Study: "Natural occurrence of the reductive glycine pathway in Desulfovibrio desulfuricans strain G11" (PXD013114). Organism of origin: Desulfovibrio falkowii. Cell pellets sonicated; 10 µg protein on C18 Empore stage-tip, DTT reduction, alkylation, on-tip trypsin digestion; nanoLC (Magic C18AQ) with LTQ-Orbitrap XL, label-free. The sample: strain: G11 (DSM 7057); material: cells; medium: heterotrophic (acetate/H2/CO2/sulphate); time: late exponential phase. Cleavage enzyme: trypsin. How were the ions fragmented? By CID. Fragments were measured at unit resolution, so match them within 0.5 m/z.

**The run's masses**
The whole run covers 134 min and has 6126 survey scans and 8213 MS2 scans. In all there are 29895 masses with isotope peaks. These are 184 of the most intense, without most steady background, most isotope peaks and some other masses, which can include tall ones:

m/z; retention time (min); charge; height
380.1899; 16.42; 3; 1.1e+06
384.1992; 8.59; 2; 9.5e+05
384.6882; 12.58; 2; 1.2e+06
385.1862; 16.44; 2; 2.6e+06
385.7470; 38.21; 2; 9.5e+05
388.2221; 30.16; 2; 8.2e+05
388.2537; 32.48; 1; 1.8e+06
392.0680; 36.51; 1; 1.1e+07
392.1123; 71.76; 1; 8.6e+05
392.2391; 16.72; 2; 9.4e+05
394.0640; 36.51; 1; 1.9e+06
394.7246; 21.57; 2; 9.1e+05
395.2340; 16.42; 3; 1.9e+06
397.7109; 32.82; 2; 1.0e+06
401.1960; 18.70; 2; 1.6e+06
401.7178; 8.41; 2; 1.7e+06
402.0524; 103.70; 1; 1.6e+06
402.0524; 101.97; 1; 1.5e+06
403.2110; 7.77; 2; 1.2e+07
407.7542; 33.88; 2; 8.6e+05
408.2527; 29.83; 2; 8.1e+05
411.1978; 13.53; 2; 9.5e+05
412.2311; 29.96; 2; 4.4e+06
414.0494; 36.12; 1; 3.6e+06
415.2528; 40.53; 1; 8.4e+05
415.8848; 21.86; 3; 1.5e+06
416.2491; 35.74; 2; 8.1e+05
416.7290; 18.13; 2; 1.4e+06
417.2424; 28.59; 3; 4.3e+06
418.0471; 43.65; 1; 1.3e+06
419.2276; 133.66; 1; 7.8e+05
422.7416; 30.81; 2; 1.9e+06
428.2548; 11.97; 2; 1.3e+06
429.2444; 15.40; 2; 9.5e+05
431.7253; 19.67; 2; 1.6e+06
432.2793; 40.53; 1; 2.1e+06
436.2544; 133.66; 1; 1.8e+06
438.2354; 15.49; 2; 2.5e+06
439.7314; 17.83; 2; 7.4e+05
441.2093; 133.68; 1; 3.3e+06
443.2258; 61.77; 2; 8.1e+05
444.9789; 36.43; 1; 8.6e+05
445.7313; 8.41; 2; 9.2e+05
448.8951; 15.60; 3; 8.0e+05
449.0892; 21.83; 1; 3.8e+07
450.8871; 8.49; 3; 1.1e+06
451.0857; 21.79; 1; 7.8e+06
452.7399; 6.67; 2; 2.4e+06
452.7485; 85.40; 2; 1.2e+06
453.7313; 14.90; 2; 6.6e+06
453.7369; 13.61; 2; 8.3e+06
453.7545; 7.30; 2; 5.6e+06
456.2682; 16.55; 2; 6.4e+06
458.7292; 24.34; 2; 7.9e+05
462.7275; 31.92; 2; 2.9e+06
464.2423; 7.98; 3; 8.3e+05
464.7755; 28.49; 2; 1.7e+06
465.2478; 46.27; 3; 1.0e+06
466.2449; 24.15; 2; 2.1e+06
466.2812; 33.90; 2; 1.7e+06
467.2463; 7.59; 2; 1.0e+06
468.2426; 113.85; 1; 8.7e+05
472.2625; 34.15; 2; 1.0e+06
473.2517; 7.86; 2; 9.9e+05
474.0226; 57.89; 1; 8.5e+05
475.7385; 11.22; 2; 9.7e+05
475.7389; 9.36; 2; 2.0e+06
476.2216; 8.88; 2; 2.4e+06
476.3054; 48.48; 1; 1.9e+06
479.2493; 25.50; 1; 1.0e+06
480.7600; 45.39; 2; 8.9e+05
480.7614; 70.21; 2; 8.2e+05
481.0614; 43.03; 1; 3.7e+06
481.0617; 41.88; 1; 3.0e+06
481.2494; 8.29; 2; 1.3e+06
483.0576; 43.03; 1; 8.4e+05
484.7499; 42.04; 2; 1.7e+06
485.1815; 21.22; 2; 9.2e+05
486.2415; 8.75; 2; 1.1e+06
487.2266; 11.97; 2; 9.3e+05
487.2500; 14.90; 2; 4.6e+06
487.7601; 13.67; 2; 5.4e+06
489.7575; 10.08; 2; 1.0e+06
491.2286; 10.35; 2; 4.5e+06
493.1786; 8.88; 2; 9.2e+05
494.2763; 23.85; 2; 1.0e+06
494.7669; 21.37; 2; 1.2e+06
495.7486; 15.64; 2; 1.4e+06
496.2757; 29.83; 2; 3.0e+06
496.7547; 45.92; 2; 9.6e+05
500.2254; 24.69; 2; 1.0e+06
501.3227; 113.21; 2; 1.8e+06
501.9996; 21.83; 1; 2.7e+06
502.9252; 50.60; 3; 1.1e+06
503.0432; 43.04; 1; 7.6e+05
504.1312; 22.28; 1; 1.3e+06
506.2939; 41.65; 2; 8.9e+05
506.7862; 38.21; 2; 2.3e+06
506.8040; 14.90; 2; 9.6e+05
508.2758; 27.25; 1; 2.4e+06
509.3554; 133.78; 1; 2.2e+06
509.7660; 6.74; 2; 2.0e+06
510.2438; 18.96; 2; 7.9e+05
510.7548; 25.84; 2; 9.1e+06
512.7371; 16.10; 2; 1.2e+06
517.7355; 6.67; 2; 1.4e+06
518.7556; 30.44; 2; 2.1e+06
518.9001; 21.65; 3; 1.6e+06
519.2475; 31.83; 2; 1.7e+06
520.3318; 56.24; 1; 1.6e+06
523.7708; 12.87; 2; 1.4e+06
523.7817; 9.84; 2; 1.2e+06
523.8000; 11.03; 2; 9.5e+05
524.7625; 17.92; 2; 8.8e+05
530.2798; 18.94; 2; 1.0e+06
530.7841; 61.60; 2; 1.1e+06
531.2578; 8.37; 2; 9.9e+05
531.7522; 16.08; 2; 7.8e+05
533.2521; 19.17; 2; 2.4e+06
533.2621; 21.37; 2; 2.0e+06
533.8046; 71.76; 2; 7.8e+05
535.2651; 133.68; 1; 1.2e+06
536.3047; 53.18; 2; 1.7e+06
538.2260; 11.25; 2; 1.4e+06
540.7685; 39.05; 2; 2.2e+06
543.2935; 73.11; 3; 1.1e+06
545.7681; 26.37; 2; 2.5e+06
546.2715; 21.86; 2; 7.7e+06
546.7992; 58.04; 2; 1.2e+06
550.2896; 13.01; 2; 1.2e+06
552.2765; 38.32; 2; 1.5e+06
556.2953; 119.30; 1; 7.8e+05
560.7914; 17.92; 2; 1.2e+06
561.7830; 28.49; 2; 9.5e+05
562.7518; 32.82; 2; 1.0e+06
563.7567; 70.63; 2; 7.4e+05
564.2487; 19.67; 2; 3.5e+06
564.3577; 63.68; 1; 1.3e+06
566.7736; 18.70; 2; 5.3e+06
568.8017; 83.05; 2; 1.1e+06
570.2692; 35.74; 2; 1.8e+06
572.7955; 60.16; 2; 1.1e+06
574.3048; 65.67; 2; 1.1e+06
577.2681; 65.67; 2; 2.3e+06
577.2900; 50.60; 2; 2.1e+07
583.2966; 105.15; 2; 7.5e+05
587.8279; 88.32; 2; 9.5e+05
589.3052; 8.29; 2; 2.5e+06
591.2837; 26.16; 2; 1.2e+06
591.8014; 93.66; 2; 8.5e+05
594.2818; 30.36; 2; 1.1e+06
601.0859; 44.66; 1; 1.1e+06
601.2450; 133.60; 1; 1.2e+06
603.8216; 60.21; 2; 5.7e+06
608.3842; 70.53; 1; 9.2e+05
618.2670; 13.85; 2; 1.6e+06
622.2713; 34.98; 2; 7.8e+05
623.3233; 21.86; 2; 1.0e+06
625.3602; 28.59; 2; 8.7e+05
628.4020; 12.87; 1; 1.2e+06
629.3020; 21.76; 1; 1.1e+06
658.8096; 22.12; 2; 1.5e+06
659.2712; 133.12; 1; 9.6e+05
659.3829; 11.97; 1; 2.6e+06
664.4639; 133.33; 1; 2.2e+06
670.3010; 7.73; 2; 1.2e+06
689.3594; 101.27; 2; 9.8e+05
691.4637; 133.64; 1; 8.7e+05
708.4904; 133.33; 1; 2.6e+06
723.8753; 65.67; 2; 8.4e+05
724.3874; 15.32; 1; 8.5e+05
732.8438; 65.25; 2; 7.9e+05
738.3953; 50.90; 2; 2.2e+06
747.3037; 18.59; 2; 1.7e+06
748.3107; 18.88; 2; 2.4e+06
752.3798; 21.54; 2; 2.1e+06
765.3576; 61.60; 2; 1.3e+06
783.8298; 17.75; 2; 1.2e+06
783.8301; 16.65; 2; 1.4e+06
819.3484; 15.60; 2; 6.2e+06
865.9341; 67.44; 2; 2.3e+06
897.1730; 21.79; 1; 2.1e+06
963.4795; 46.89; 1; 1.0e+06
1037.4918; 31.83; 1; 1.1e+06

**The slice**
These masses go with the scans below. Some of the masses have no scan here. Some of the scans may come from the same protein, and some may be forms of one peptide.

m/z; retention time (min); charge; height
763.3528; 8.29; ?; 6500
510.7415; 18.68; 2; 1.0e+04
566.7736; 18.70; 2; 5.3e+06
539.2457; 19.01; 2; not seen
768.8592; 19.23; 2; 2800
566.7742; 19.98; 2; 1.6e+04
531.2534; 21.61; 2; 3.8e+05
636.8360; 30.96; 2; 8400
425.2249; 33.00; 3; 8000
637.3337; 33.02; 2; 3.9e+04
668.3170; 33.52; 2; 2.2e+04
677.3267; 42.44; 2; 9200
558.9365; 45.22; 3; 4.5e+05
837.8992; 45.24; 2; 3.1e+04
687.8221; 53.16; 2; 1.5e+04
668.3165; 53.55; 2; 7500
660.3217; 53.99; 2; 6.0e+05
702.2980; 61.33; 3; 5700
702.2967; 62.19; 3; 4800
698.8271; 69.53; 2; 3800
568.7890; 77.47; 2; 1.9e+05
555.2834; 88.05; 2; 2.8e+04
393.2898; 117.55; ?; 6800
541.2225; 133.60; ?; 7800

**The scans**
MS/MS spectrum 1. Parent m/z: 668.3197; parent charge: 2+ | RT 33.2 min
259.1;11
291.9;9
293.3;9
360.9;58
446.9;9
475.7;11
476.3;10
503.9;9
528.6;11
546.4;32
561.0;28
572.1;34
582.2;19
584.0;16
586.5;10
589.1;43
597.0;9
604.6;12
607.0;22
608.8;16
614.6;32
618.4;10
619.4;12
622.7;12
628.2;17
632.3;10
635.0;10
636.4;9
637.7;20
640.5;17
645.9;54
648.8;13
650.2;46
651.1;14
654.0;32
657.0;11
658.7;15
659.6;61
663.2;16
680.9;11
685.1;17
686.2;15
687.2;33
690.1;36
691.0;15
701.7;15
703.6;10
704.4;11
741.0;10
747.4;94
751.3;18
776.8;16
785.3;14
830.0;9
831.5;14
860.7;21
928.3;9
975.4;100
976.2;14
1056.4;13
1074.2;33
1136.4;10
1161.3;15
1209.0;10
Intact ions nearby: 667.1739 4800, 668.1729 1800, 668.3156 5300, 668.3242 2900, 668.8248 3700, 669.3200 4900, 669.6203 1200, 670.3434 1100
Leading candidate: M(+15.99)NVDLGGSGSNLR (confidence 0.99)
From: Dissimilatory-type sulfite reductase subunit alpha (dsrA_2, A0ABQ0ECI9)
Matched peaks: 975.4 is y10; 747.4 is y8; 659.6 is parent-H2O++; 360.9 is b3; 645.9 is b6; 589.1 is b5; 690.1 is y7; 572.1 is b5-NH3; 1074.2 is y11; 546.4 is y5; 628.2 is b6-H2O; 685.1 is b7-H2O; 1161.3 is b12; 691.0 is y7 iso1; 1056.4 is y11-H2O; 476.3 is b4

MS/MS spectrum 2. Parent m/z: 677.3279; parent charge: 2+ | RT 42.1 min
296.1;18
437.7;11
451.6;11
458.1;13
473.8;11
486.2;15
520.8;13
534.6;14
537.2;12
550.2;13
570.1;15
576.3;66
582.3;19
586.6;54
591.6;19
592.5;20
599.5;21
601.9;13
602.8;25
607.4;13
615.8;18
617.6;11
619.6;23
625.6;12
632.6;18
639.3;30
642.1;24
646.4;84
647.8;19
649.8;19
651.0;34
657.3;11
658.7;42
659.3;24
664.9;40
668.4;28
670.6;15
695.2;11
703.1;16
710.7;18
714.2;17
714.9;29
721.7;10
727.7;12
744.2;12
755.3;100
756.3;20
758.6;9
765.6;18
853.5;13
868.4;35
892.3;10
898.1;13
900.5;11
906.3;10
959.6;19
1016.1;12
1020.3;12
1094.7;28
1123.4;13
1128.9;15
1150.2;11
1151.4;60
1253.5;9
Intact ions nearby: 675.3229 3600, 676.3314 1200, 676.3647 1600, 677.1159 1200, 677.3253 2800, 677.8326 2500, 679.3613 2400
Leading candidate: TTGPEIYSDSVGK (confidence 0.99)
From: Cysteine synthase (cysK, A0ABQ0EBV4)
Matched peaks: 755.3 is y7; 576.3 is y11++; 1151.4 is y11; 868.4 is y8; 1094.7 is y10; 668.4 is parent-H2O++; 599.5 is b6; 756.3 is y7 iso1; 592.5 is y6; 486.2 is b5

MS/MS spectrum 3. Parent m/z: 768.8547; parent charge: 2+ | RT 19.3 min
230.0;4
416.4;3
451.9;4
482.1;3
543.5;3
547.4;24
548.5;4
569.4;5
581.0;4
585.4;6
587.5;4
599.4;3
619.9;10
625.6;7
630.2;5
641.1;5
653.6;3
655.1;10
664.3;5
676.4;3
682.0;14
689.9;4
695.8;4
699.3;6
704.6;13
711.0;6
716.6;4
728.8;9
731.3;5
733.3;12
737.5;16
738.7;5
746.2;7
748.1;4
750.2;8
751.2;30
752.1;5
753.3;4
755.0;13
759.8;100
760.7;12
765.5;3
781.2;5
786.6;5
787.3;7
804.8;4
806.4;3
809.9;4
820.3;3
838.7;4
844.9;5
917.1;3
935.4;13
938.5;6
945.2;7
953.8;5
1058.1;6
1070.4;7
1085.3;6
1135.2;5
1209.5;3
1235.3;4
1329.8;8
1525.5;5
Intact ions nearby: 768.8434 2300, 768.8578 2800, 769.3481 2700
Leading candidate: EVVDRC(+71.04)PSQC(+71.04)MK (confidence 0.99)
From: Dissimilatory-type sulfite reductase subunit alpha (dsrA_2, A0ABQ0ECI9)
Matched peaks: 759.8 is parent-H2O++; 704.6 is y11++; 655.1 is y10++; 746.2 is y6-H2O; 938.5 is y7; 599.4 is b5; 1209.5 is y9

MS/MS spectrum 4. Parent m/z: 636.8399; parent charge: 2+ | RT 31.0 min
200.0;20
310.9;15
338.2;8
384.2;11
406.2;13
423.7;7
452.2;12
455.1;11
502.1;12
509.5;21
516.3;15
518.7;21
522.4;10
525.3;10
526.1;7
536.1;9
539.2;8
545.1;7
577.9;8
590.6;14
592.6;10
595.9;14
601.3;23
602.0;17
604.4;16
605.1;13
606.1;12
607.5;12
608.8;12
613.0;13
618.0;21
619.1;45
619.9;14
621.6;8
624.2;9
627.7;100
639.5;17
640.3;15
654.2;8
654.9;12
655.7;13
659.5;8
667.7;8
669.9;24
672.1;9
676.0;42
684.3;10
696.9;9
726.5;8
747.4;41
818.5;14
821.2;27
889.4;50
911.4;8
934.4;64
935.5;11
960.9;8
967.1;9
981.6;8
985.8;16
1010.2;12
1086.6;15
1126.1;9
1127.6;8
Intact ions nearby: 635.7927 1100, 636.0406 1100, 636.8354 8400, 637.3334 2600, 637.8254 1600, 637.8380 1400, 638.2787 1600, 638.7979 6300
Leading candidate: QAALAAAC(+71.04)QQVK (confidence 0.99)
From: Translation initiation factor 2 (Defa_02160, A0ABQ0E4R5)
Matched peaks: 627.7 is parent-H2O++; 889.4 is y8; 676.0 is y5; 747.4 is y6; 200.0 is b2; 818.5 is y7; 502.1 is y4; 384.2 is b4; 455.1 is b5

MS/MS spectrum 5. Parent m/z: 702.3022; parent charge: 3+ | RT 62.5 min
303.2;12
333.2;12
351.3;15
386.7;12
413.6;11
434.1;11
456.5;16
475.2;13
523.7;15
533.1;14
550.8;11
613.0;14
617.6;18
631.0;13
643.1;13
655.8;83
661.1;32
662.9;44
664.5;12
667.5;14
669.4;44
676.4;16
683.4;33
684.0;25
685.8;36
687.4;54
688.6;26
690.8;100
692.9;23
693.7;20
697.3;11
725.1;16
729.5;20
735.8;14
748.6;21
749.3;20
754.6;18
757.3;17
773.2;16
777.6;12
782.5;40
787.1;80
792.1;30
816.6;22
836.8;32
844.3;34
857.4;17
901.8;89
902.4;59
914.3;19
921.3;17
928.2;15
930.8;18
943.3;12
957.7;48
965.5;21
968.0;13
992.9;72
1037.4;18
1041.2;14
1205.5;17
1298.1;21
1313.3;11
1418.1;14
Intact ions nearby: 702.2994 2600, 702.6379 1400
Leading candidate: C(+71.04)QMVNC(+71.04)GYVYDPDRGDK (confidence 0.99)
From: Rubredoxin (Defa_09510, A0ABQ0E6T3)
Matched peaks: 901.8 is y15++; 787.1 is y13++; 687.4 is y6; 836.8 is y14++; 965.5 is y8; 1041.2 is b8; 533.1 is b4 or y9++; 643.1 is y11++ or b10-H2O++; 475.2 is y4; 303.2 is b2; 434.1 is b3

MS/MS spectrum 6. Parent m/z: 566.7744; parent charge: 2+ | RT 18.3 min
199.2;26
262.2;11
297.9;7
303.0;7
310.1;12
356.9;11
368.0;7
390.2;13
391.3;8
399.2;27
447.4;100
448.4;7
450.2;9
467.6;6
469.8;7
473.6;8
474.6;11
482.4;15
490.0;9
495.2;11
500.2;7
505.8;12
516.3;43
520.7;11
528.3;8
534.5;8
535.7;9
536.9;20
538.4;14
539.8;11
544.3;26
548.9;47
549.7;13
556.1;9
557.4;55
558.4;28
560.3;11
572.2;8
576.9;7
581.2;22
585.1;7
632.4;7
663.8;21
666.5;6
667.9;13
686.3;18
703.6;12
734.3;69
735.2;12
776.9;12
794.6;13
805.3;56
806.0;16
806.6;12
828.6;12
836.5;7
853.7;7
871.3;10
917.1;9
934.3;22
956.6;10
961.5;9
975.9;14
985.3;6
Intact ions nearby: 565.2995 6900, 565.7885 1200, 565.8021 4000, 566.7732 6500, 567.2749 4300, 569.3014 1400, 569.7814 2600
Leading candidate: TPEAC(+71.04)LGQSR (confidence 0.99)
From: Dissimilatory-type sulfite reductase subunit alpha (dsrA_2, A0ABQ0ECI9)
Matched peaks: 447.4 is y4; 734.3 is y6; 805.3 is y7; 557.4 is parent-H2O++; 516.3 is y9++; 399.2 is b4; 199.2 is b2; 934.3 is y8; 686.3 is b6; 390.2 is y3; 735.2 is y6 iso1; 310.1 is b3-H2O; 560.3 is y5; 262.2 is y2; 871.3 is b8; 368.0 is y6++; 448.4 is y4 iso1; 467.6 is y8++

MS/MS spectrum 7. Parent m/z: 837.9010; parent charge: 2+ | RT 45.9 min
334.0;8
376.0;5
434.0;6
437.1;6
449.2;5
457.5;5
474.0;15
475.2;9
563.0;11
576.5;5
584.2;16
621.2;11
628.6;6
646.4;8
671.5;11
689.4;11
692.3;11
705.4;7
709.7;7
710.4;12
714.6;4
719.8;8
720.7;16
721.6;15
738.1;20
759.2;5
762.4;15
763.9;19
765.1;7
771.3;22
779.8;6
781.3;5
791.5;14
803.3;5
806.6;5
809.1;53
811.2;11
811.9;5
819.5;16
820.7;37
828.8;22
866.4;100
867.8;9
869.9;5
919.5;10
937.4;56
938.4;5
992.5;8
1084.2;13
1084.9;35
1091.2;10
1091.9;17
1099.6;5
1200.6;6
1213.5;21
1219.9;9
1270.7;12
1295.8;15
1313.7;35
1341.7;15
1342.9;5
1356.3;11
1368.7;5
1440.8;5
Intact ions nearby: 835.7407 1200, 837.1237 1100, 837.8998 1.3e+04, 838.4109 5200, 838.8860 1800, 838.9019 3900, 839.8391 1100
Leading candidate: AYVAGEFAPNAGAHSGR (confidence 0.99)
From: Dissimilatory-type sulfite reductase subunit alpha (dsrA_2, A0ABQ0ECI9)
Matched peaks: 866.4 is y9; 937.4 is y10; 809.1 is b8; 1084.9 is y11; 828.8 is parent-H2O++; 1213.5 is y12; 720.7 is y15++; 584.2 is y6; 1341.7 is y14; 710.4 is a7; 1270.7 is y13; 671.5 is y14++; 1091.2 is b11; 334.0 is b3; 992.5 is a10; 1440.8 is y15; 938.4 is y10 iso1; 781.3 is a8

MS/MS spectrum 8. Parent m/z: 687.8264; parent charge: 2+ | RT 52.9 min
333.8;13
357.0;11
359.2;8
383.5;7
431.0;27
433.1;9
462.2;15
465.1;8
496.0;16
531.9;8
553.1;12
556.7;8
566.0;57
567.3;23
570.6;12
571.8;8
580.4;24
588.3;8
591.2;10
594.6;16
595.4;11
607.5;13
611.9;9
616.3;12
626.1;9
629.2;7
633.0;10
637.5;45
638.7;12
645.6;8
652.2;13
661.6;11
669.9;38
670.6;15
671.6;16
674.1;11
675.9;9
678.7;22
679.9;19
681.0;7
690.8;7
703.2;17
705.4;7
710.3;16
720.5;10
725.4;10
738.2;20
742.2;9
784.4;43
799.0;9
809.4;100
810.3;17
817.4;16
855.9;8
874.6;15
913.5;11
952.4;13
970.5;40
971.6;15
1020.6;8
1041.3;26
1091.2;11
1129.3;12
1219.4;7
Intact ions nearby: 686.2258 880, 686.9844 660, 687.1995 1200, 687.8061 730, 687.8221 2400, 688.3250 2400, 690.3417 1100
Against scan 7, this peptide measures about 300.15 Da lighter. Recurring here: that scan's b8. Shifted by that mass: scan 7's y9 to 566.0 (y6 here), y10 to 637.5 (y7 here), y11 to 784.4 (y8 here), y12 to 913.5 (y9 here), y13 to 970.5 (y10 here).
Leading candidate: AYVAGEFAPNAGAH (confidence 0.99)
From: Dissimilatory-type sulfite reductase subunit alpha (dsrA_2, A0ABQ0ECI9)
Matched peaks: 809.4 is b8; 566.0 is y6; 637.5 is y7; 784.4 is y8; 970.5 is y10; 1041.3 is y11; 678.7 is parent-H2O++; 738.2 is b7; 810.3 is b8 iso1; 462.2 is b5; 971.6 is y10 iso1; 952.4 is y10-H2O; 638.7 is y7 iso1; 913.5 is y9; 591.2 is b6; 1020.6 is b10; 1219.4 is b13

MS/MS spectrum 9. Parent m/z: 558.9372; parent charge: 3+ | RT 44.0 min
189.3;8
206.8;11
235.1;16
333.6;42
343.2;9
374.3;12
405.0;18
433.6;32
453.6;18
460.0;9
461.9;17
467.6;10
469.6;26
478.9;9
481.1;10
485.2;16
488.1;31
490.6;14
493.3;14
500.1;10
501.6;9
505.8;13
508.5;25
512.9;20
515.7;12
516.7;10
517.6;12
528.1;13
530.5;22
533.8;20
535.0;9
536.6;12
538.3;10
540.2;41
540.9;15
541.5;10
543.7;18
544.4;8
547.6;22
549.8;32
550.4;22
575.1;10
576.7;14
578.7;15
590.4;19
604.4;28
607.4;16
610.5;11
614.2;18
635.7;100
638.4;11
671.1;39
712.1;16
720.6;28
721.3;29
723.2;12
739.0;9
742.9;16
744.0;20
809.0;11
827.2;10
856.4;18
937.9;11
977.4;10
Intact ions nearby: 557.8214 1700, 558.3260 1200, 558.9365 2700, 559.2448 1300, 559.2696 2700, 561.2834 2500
Leading candidate: AYVAGEFAPNAGAHSGR (confidence 0.90)
From: Dissimilatory-type sulfite reductase subunit alpha (dsrA_2, A0ABQ0ECI9)
Matched peaks: 635.7 is y13++; 671.1 is y14++; 433.6 is y9++; 607.4 is y12++; 235.1 is b2; 610.5 is b13++; 575.1 is b12++

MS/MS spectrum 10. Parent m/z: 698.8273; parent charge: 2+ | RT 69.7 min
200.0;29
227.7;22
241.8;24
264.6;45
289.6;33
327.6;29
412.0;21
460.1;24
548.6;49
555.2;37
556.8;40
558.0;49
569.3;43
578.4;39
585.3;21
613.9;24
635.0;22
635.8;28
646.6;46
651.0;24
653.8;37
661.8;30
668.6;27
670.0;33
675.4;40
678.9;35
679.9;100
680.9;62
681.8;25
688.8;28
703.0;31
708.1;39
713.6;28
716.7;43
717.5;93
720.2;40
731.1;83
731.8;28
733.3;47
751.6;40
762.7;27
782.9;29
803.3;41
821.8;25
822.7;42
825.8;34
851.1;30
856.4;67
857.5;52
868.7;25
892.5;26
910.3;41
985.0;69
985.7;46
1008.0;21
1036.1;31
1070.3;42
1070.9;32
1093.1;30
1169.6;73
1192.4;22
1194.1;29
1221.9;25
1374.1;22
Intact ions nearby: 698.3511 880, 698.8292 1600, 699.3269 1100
Leading candidate: NIVTFAC(+71.04)DTGER (confidence 0.95)
From: Cysteine synthase (cysK, A0ABQ0EBV4)
Matched peaks: 1169.6 is y10; 646.6 is b6; 822.7 is y7; 751.6 is y6; 1070.9 is y9; 327.6 is b3; 412.0 is y7++

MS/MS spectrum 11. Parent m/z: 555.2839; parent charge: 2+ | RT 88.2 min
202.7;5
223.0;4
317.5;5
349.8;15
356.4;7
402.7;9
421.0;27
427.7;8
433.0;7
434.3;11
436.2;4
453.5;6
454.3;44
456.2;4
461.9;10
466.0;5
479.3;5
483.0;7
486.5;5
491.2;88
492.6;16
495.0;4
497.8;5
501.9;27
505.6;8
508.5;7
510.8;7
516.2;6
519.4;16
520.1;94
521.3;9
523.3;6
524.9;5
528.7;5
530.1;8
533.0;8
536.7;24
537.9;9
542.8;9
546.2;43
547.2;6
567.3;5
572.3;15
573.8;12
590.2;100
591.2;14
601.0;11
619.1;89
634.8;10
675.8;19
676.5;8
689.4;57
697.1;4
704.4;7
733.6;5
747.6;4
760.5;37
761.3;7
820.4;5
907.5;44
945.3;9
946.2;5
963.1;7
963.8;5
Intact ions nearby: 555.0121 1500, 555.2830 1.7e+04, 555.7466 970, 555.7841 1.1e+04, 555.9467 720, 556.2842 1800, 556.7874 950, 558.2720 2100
Leading candidate: SDFAVVGTWK (confidence 0.99)
From: Dissimilatory-type sulfite reductase subunit alpha (dsrA_2, A0ABQ0ECI9)
Matched peaks: 590.2 is y5; 520.1 is b5; 619.1 is b6; 491.2 is y4; 689.4 is y6; 907.5 is y8; 454.3 is y8++; 546.2 is parent-H2O++; 760.5 is y7; 421.0 is b4; 572.3 is y5-H2O; 349.8 is b3; 591.2 is y5 iso1; 434.3 is y3; 521.3 is b5 iso1; 945.3 is b9-H2O; 676.5 is b7; 761.3 is y7 iso1; 946.2 is b9-H2O iso1

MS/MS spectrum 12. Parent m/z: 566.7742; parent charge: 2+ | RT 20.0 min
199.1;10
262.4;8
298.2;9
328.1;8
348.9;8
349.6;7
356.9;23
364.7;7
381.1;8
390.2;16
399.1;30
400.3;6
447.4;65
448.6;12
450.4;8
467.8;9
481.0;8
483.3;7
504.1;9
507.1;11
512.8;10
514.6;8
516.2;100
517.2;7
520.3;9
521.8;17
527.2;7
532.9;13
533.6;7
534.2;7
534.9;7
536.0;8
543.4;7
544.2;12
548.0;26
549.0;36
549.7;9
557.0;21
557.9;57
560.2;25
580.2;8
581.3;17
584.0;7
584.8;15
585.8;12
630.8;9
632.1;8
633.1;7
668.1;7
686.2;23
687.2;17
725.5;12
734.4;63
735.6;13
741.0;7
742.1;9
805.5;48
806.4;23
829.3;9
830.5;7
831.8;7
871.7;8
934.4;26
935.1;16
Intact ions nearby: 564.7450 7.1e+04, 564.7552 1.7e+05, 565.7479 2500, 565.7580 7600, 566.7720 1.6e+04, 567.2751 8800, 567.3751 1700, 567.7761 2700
The same precursor as scan 6, but 2 min later. Shared peaks include that scan's y3, y4, y5, y6, y7, y8, y8++ and y9++.
Leading candidate: TPEAC(+71.04)LGQSR (confidence 0.99)
From: Dissimilatory-type sulfite reductase subunit alpha (dsrA_2, A0ABQ0ECI9)
Matched peaks: 516.2 is y9++; 447.4 is y4; 734.4 is y6; 557.9 is parent-H2O++; 805.5 is y7; 399.1 is b4; 934.4 is y8; 560.2 is y5; 686.2 is b6; 806.4 is y7 iso1; 390.2 is y3; 735.6 is y6 iso1; 199.1 is b2; 467.8 is y8++; 262.4 is y2; 381.1 is b4-H2O; 328.1 is b3; 400.3 is b4 iso1

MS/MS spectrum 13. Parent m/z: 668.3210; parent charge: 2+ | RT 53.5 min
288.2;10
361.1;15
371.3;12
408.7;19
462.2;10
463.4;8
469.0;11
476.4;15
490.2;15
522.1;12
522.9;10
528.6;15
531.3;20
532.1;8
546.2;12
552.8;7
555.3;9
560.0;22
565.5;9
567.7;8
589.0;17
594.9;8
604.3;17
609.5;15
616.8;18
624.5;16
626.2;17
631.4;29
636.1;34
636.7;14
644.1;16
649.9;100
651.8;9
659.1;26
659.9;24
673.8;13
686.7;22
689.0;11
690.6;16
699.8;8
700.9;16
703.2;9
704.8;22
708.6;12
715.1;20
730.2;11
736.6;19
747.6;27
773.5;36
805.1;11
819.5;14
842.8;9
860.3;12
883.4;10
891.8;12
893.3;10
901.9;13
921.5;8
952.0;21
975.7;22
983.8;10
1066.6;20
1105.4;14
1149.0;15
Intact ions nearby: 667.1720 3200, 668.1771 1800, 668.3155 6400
The same precursor as scan 1, but 20 min later. The peaks in common include that scan's b4, y7, y8 and y10.
Leading candidate: M(+15.99)NVDLGGSGSNLR (confidence 0.99)
From: Dissimilatory-type sulfite reductase subunit alpha (dsrA_2, A0ABQ0ECI9)
Matched peaks: 773.5 is b8-NH3; 747.6 is y8; 975.7 is y10; 690.6 is y7; 476.4 is b4; 288.2 is y2; 594.9 is y12++

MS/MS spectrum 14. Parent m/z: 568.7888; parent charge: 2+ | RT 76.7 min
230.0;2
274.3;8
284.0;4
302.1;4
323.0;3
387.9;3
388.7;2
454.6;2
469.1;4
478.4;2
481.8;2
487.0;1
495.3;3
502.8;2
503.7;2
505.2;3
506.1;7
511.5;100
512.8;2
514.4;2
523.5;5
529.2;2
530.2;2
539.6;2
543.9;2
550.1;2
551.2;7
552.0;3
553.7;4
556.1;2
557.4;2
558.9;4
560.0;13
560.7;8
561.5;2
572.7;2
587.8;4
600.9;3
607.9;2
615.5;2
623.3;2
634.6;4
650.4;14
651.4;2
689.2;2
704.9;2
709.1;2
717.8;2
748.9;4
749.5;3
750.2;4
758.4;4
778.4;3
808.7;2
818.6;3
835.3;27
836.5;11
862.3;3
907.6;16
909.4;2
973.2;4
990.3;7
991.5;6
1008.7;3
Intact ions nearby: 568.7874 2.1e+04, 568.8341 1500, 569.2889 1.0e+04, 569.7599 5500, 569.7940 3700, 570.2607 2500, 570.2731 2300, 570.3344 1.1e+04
Leading candidate: DWGKFDLQK (confidence 0.99)
From: Dissimilatory-type sulfite reductase subunit alpha (dsrA_2, A0ABQ0ECI9)
Matched peaks: 511.5 is y8++; 835.3 is y7; 650.4 is y5; 560.0 is parent-H2O++; 836.5 is y7 iso1; 274.3 is a2; 990.3 is b8; 469.1 is b4-H2O; 302.1 is b2; 284.0 is b2-H2O; 862.3 is b7; 778.4 is y6; 651.4 is y5 iso1

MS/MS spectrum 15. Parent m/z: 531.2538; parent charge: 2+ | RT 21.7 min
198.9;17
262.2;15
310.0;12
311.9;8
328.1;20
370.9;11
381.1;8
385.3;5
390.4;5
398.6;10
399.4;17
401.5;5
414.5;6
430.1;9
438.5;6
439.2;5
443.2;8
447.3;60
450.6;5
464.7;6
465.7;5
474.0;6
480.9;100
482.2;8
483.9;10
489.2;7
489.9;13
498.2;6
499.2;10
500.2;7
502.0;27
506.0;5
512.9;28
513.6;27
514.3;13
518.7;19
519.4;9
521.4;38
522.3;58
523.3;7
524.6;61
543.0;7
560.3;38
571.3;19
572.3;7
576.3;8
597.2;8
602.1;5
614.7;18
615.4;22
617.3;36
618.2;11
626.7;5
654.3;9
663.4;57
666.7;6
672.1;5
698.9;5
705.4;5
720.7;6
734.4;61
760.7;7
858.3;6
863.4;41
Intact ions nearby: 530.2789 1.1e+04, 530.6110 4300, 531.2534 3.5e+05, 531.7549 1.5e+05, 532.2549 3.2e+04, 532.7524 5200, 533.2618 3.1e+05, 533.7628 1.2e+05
Against scan 12, the neutral mass is about 71.04 Da lighter. The peaks in common include that scan's b3, y2, y3, y4 and y5. Moved by the same mass, divided by the ion's charge: that scan's b6 to 615.4, y6 to 663.4, y7 to 734.4, y8 to 863.4, y9++ to 480.9.
Leading candidate: TPEACLGQSR (confidence 0.99)
From: Dissimilatory-type sulfite reductase subunit alpha (dsrA_2, A0ABQ0ECI9)
Matched peaks: 480.9 is y9++; 734.4 is y7; 447.3 is y4; 522.3 is parent-H2O++; 663.4 is y6; 863.4 is y8; 560.3 is y5; 615.4 is b6; 328.1 is b3; 262.2 is y2; 654.3 is b7-H2O; 381.1 is b4-H2O; 390.4 is y3

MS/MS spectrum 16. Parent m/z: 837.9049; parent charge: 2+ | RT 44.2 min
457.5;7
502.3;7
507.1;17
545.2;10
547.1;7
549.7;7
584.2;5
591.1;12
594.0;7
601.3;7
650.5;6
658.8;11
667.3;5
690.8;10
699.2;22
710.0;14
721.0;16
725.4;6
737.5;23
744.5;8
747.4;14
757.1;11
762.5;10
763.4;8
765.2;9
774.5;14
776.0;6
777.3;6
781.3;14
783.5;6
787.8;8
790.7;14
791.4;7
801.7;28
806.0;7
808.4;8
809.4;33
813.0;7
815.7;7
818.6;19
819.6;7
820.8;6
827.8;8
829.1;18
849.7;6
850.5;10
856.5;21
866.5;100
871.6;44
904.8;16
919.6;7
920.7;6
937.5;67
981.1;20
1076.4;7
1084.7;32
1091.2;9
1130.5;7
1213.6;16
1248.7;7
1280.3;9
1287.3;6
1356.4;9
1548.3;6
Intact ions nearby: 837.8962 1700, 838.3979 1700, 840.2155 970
The same precursor as scan 7, but 2 min earlier. Shared peaks include scan 7's b8, y6, y9, y10, y11, y12 and y15++.
Leading candidate: AYVAGEFAPNAGAHSGR (confidence 0.90)
From: Dissimilatory-type sulfite reductase subunit alpha (dsrA_2, A0ABQ0ECI9)
Matched peaks: 866.5 is y9; 937.5 is y10; 809.4 is b8; 1084.7 is y11; 829.1 is parent-H2O++; 1213.6 is y12; 721.0 is y15++; 791.4 is b8-H2O; 1130.5 is b12-H2O; 919.6 is y10-H2O; 584.2 is y6

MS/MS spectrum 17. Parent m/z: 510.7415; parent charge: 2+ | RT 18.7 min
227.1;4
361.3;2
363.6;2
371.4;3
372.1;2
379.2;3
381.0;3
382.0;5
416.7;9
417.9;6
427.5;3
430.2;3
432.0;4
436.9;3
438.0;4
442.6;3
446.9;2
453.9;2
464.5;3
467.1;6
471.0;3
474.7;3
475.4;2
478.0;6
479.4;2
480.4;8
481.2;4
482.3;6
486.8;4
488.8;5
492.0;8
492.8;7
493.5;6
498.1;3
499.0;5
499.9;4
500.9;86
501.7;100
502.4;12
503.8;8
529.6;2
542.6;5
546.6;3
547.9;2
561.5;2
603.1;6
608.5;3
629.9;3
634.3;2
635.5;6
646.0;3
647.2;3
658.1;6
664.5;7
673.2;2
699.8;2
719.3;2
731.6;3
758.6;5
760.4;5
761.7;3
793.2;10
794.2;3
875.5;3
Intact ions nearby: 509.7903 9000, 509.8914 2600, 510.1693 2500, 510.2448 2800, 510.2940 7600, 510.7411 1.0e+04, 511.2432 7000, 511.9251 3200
Leading candidate: GMTGAVEEAR (confidence 0.98)
From: Cysteine synthase (cysK, A0ABQ0EBV4)
Matched peaks: 501.7 is parent-H2O++; 502.4 is parent-NH3++; 416.7 is y8++; 503.8 is y4; 603.1 is y5; 499.0 is b6-H2O; 646.0 is b7

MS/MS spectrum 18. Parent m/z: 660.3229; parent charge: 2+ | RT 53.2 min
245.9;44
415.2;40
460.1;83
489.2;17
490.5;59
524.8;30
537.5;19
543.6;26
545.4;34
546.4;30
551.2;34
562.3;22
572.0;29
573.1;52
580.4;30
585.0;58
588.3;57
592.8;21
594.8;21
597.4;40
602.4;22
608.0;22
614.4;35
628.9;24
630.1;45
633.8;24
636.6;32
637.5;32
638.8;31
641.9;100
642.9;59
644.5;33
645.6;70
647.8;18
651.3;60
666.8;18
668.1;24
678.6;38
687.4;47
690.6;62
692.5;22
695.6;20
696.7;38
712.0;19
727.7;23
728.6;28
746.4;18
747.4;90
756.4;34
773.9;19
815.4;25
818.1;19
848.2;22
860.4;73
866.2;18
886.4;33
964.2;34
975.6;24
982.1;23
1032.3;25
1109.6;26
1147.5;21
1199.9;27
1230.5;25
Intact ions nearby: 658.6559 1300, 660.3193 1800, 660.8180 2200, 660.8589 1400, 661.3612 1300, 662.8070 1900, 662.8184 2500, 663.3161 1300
Compared with scan 1, this peptide measures about 15.99 Da lighter. The peaks in common include that scan's y7, y8 and y10. Shifted by that mass: scan 1's b4 to 460.1, b5 to 573.1, b6 to 630.1.
Leading candidate: MNVDLGGSGSNLR (confidence 0.99)
From: Dissimilatory-type sulfite reductase subunit alpha (dsrA_2, A0ABQ0ECI9)
Matched peaks: 747.4 is y8; 460.1 is b4; 860.4 is y9; 690.6 is y7; 651.3 is parent-H2O++; 573.1 is b5; 687.4 is b7; 630.1 is b6; 245.9 is b2; 1032.3 is b11; 975.6 is y10; 594.8 is y12++; 489.2 is y4

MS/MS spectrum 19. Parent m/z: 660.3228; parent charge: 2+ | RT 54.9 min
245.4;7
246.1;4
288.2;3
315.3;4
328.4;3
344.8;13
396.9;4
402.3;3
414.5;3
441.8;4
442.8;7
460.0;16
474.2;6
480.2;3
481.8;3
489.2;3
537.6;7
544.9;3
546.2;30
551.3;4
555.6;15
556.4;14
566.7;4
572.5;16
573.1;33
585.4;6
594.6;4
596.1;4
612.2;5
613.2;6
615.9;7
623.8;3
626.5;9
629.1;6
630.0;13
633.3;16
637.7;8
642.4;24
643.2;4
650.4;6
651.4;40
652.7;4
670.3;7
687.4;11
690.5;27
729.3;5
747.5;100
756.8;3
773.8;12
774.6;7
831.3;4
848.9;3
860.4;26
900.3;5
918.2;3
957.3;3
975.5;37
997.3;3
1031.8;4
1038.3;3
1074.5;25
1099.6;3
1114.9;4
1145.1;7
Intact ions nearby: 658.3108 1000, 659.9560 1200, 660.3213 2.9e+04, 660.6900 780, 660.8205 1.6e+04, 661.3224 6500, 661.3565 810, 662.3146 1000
Same precursor as scan 18, but 2 min later. Recurring here: that scan's b4, b5, b7, y4, y7, y8, y9 and y10.
Leading candidate: MNVDLGGSGSNLR (confidence 0.99)
From: Dissimilatory-type sulfite reductase subunit alpha (dsrA_2, A0ABQ0ECI9)
Matched peaks: 747.5 is y8; 651.4 is parent-H2O++; 975.5 is y10; 573.1 is b5; 546.2 is y5; 690.5 is y7; 860.4 is y9; 1074.5 is y11; 633.3 is y6; 460.0 is b4; 556.4 is b5-NH3; 687.4 is b7; 670.3 is b7-NH3; 613.2 is b6-NH3; 900.3 is b10-H2O; 729.3 is y8-H2O; 612.2 is b6-H2O; 831.3 is b9; 246.1 is b2; 489.2 is y4; 402.3 is y3; 957.3 is y10-H2O; 288.2 is y2

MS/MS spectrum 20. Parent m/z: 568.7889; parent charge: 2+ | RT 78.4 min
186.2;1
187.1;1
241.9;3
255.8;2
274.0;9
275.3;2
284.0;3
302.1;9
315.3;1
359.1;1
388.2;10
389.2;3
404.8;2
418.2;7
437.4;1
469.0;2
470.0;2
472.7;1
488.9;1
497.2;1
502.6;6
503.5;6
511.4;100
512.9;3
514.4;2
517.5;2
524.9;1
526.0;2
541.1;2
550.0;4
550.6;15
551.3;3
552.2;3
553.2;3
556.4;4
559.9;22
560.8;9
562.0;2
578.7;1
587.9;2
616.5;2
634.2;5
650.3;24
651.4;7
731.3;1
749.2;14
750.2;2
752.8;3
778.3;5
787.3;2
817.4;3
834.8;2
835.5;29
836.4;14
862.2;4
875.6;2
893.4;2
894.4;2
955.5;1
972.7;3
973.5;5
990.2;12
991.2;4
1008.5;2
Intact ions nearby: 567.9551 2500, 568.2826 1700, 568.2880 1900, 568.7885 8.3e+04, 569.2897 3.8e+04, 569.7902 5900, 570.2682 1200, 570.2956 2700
Same precursor as scan 14, but 2 min later. The peaks in common include scan 14's b2, b7, b8, y5, y6, y7 and y8++.
Leading candidate: DWGKFDLQK (confidence 0.99)
From: Dissimilatory-type sulfite reductase subunit alpha (dsrA_2, A0ABQ0ECI9)
Matched peaks: 511.4 is y8++; 835.5 is y7; 650.3 is y5; 559.9 is parent-H2O++; 749.2 is b6; 836.4 is y7 iso1; 990.2 is b8; 388.2 is y3; 274.0 is a2; 302.1 is b2; 418.2 is y7++; 651.4 is y5 iso1; 634.2 is b5; 973.5 is b8-NH3; 778.3 is y6; 991.2 is b8 iso1; 862.2 is b7; 284.0 is b2-H2O; 389.2 is y3 iso1; 817.4 is y7-H2O; 750.2 is b6 iso1

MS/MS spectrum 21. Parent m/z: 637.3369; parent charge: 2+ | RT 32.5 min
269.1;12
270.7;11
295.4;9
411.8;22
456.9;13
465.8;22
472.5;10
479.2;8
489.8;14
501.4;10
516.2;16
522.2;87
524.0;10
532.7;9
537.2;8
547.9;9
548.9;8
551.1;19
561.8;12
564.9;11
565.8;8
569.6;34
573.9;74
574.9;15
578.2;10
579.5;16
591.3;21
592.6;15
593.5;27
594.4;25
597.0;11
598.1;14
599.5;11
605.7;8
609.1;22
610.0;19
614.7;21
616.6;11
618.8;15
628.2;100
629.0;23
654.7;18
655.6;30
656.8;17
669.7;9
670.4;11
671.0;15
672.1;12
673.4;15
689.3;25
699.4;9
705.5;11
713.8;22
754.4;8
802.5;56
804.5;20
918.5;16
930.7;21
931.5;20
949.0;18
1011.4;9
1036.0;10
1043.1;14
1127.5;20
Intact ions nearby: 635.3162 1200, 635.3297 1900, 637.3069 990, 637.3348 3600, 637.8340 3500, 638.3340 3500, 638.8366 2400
Leading candidate: DDIKIDQEAVK (confidence 0.99)
From: Dissimilatory-type sulfite reductase subunit alpha (dsrA_2, A0ABQ0ECI9)
Matched peaks: 628.2 is parent-H2O++; 522.2 is y9++; 802.5 is y7; 689.3 is y6; 465.8 is y8++; 1127.5 is b10; 1011.4 is b9-NH3; 479.2 is b8++

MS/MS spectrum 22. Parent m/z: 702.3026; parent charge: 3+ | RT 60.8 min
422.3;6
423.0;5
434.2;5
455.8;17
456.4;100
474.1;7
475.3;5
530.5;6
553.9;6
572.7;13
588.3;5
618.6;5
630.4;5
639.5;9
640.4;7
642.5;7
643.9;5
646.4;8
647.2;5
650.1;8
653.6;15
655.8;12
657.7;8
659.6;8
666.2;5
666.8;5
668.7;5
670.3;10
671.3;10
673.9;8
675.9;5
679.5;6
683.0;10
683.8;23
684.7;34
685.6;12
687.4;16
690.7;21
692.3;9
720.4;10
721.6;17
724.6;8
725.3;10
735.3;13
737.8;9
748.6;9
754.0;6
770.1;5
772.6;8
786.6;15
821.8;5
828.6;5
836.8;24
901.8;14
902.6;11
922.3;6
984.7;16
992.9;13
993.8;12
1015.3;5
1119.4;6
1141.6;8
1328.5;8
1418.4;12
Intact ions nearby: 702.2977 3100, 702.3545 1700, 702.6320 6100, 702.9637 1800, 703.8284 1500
The same precursor as scan 5, but 2 min earlier. Recurring here: that scan's b3, y6, y14++ and y15++.
Leading candidate: C(+71.04)QMVNC(+71.04)GYVYDPDRGDK (confidence 0.99)
From: Rubredoxin (Defa_09510, A0ABQ0E6T3)
Matched peaks: 836.8 is y14++; 687.4 is y6; 901.8 is y15++; 1418.4 is b11; 670.3 is y6-NH3; 434.2 is b3

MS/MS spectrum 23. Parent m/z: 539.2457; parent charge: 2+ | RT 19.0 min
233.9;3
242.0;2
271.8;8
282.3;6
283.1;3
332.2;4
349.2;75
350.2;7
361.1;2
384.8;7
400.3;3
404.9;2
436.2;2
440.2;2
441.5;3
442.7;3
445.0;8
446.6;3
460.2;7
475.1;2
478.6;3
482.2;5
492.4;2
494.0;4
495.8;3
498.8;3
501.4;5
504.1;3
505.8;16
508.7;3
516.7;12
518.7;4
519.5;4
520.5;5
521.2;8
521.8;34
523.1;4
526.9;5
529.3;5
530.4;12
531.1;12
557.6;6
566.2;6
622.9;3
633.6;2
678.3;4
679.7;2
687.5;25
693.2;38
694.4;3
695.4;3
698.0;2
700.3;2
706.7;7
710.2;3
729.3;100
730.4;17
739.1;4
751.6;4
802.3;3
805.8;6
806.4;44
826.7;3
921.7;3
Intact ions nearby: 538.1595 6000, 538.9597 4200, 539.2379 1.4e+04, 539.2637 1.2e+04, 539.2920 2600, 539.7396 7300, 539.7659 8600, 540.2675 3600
Leading candidate: GTAVNNDGSDK (confidence 0.45)
From: Uncharacterized protein (Defa_10050, A0ABQ0E748), if the peptide is right
Matched peaks: 729.3 is b8; 349.2 is y3; 730.4 is b8 iso1; 530.4 is parent-H2O++; 531.1 is parent-NH3++; 521.2 is y5; 350.2 is y3 iso1

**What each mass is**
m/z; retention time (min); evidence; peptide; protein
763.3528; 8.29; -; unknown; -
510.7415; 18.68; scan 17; GMTGAVEEAR; cysK
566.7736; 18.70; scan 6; TPEAC(+71.04)LGQSR; Dissimilatory-type sulfite reductase subunit alpha (A0ABQ0ECI9)
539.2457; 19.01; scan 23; GTAVNNDGSDK (only a guess); Uncharacterized protein (A0ABQ0E748), if the peptide is right
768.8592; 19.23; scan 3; EVVDRC(+71.04)PSQC(+71.04)MK; Dissimilatory-type sulfite reductase subunit alpha (A0ABQ0ECI9)
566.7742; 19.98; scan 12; TPEAC(+71.04)LGQSR; Dissimilatory-type sulfite reductase subunit alpha (A0ABQ0ECI9)
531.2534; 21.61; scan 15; TPEACLGQSR; Dissimilatory-type sulfite reductase subunit alpha (A0ABQ0ECI9)
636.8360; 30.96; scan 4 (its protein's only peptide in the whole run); QAALAAAC(+71.04)QQVK; Translation initiation factor 2 (A0ABQ0E4R5) (rests on one peptide)
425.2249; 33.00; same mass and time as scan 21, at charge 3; DDIKIDQEAVK; Dissimilatory-type sulfite reductase subunit alpha (A0ABQ0ECI9)
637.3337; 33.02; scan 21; DDIKIDQEAVK; Dissimilatory-type sulfite reductase subunit alpha (A0ABQ0ECI9)
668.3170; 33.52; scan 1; M(+15.99)NVDLGGSGSNLR; Dissimilatory-type sulfite reductase subunit alpha (A0ABQ0ECI9)
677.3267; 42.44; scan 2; TTGPEIYSDSVGK; cysK
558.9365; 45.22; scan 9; AYVAGEFAPNAGAHSGR; Dissimilatory-type sulfite reductase subunit alpha (A0ABQ0ECI9)
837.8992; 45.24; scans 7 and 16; AYVAGEFAPNAGAHSGR; Dissimilatory-type sulfite reductase subunit alpha (A0ABQ0ECI9)
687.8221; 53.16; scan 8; AYVAGEFAPNAGAH; Dissimilatory-type sulfite reductase subunit alpha (A0ABQ0ECI9)
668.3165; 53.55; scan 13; M(+15.99)NVDLGGSGSNLR; Dissimilatory-type sulfite reductase subunit alpha (A0ABQ0ECI9)
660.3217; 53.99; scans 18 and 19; MNVDLGGSGSNLR; Dissimilatory-type sulfite reductase subunit alpha (A0ABQ0ECI9)
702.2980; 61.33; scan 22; C(+71.04)QMVNC(+71.04)GYVYDPDRGDK; Rubredoxin (A0ABQ0E6T3)
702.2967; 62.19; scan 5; C(+71.04)QMVNC(+71.04)GYVYDPDRGDK; Rubredoxin (A0ABQ0E6T3)
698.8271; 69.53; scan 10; NIVTFAC(+71.04)DTGER; cysK
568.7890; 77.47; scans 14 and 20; DWGKFDLQK; Dissimilatory-type sulfite reductase subunit alpha (A0ABQ0ECI9)
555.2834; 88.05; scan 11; SDFAVVGTWK; Dissimilatory-type sulfite reductase subunit alpha (A0ABQ0ECI9)
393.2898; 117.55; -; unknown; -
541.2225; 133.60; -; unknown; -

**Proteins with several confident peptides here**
- Scans 1, 3, 6, 7, 8, 9, 11, 12, 13, 14, 15, 16, 18, 19, 20 and 21: 8 peptides of Dissimilatory-type sulfite reductase subunit alpha (dsrA_2, A0ABQ0ECI9). These scans cover residues 160-182 and 232-290 of its 437 residues.
- Scans 2, 10 and 17: 3 peptides of Cysteine synthase (cysK, A0ABQ0EBV4). These scans cover residues 118-127, 153-165 and 282-293 of its 306 residues.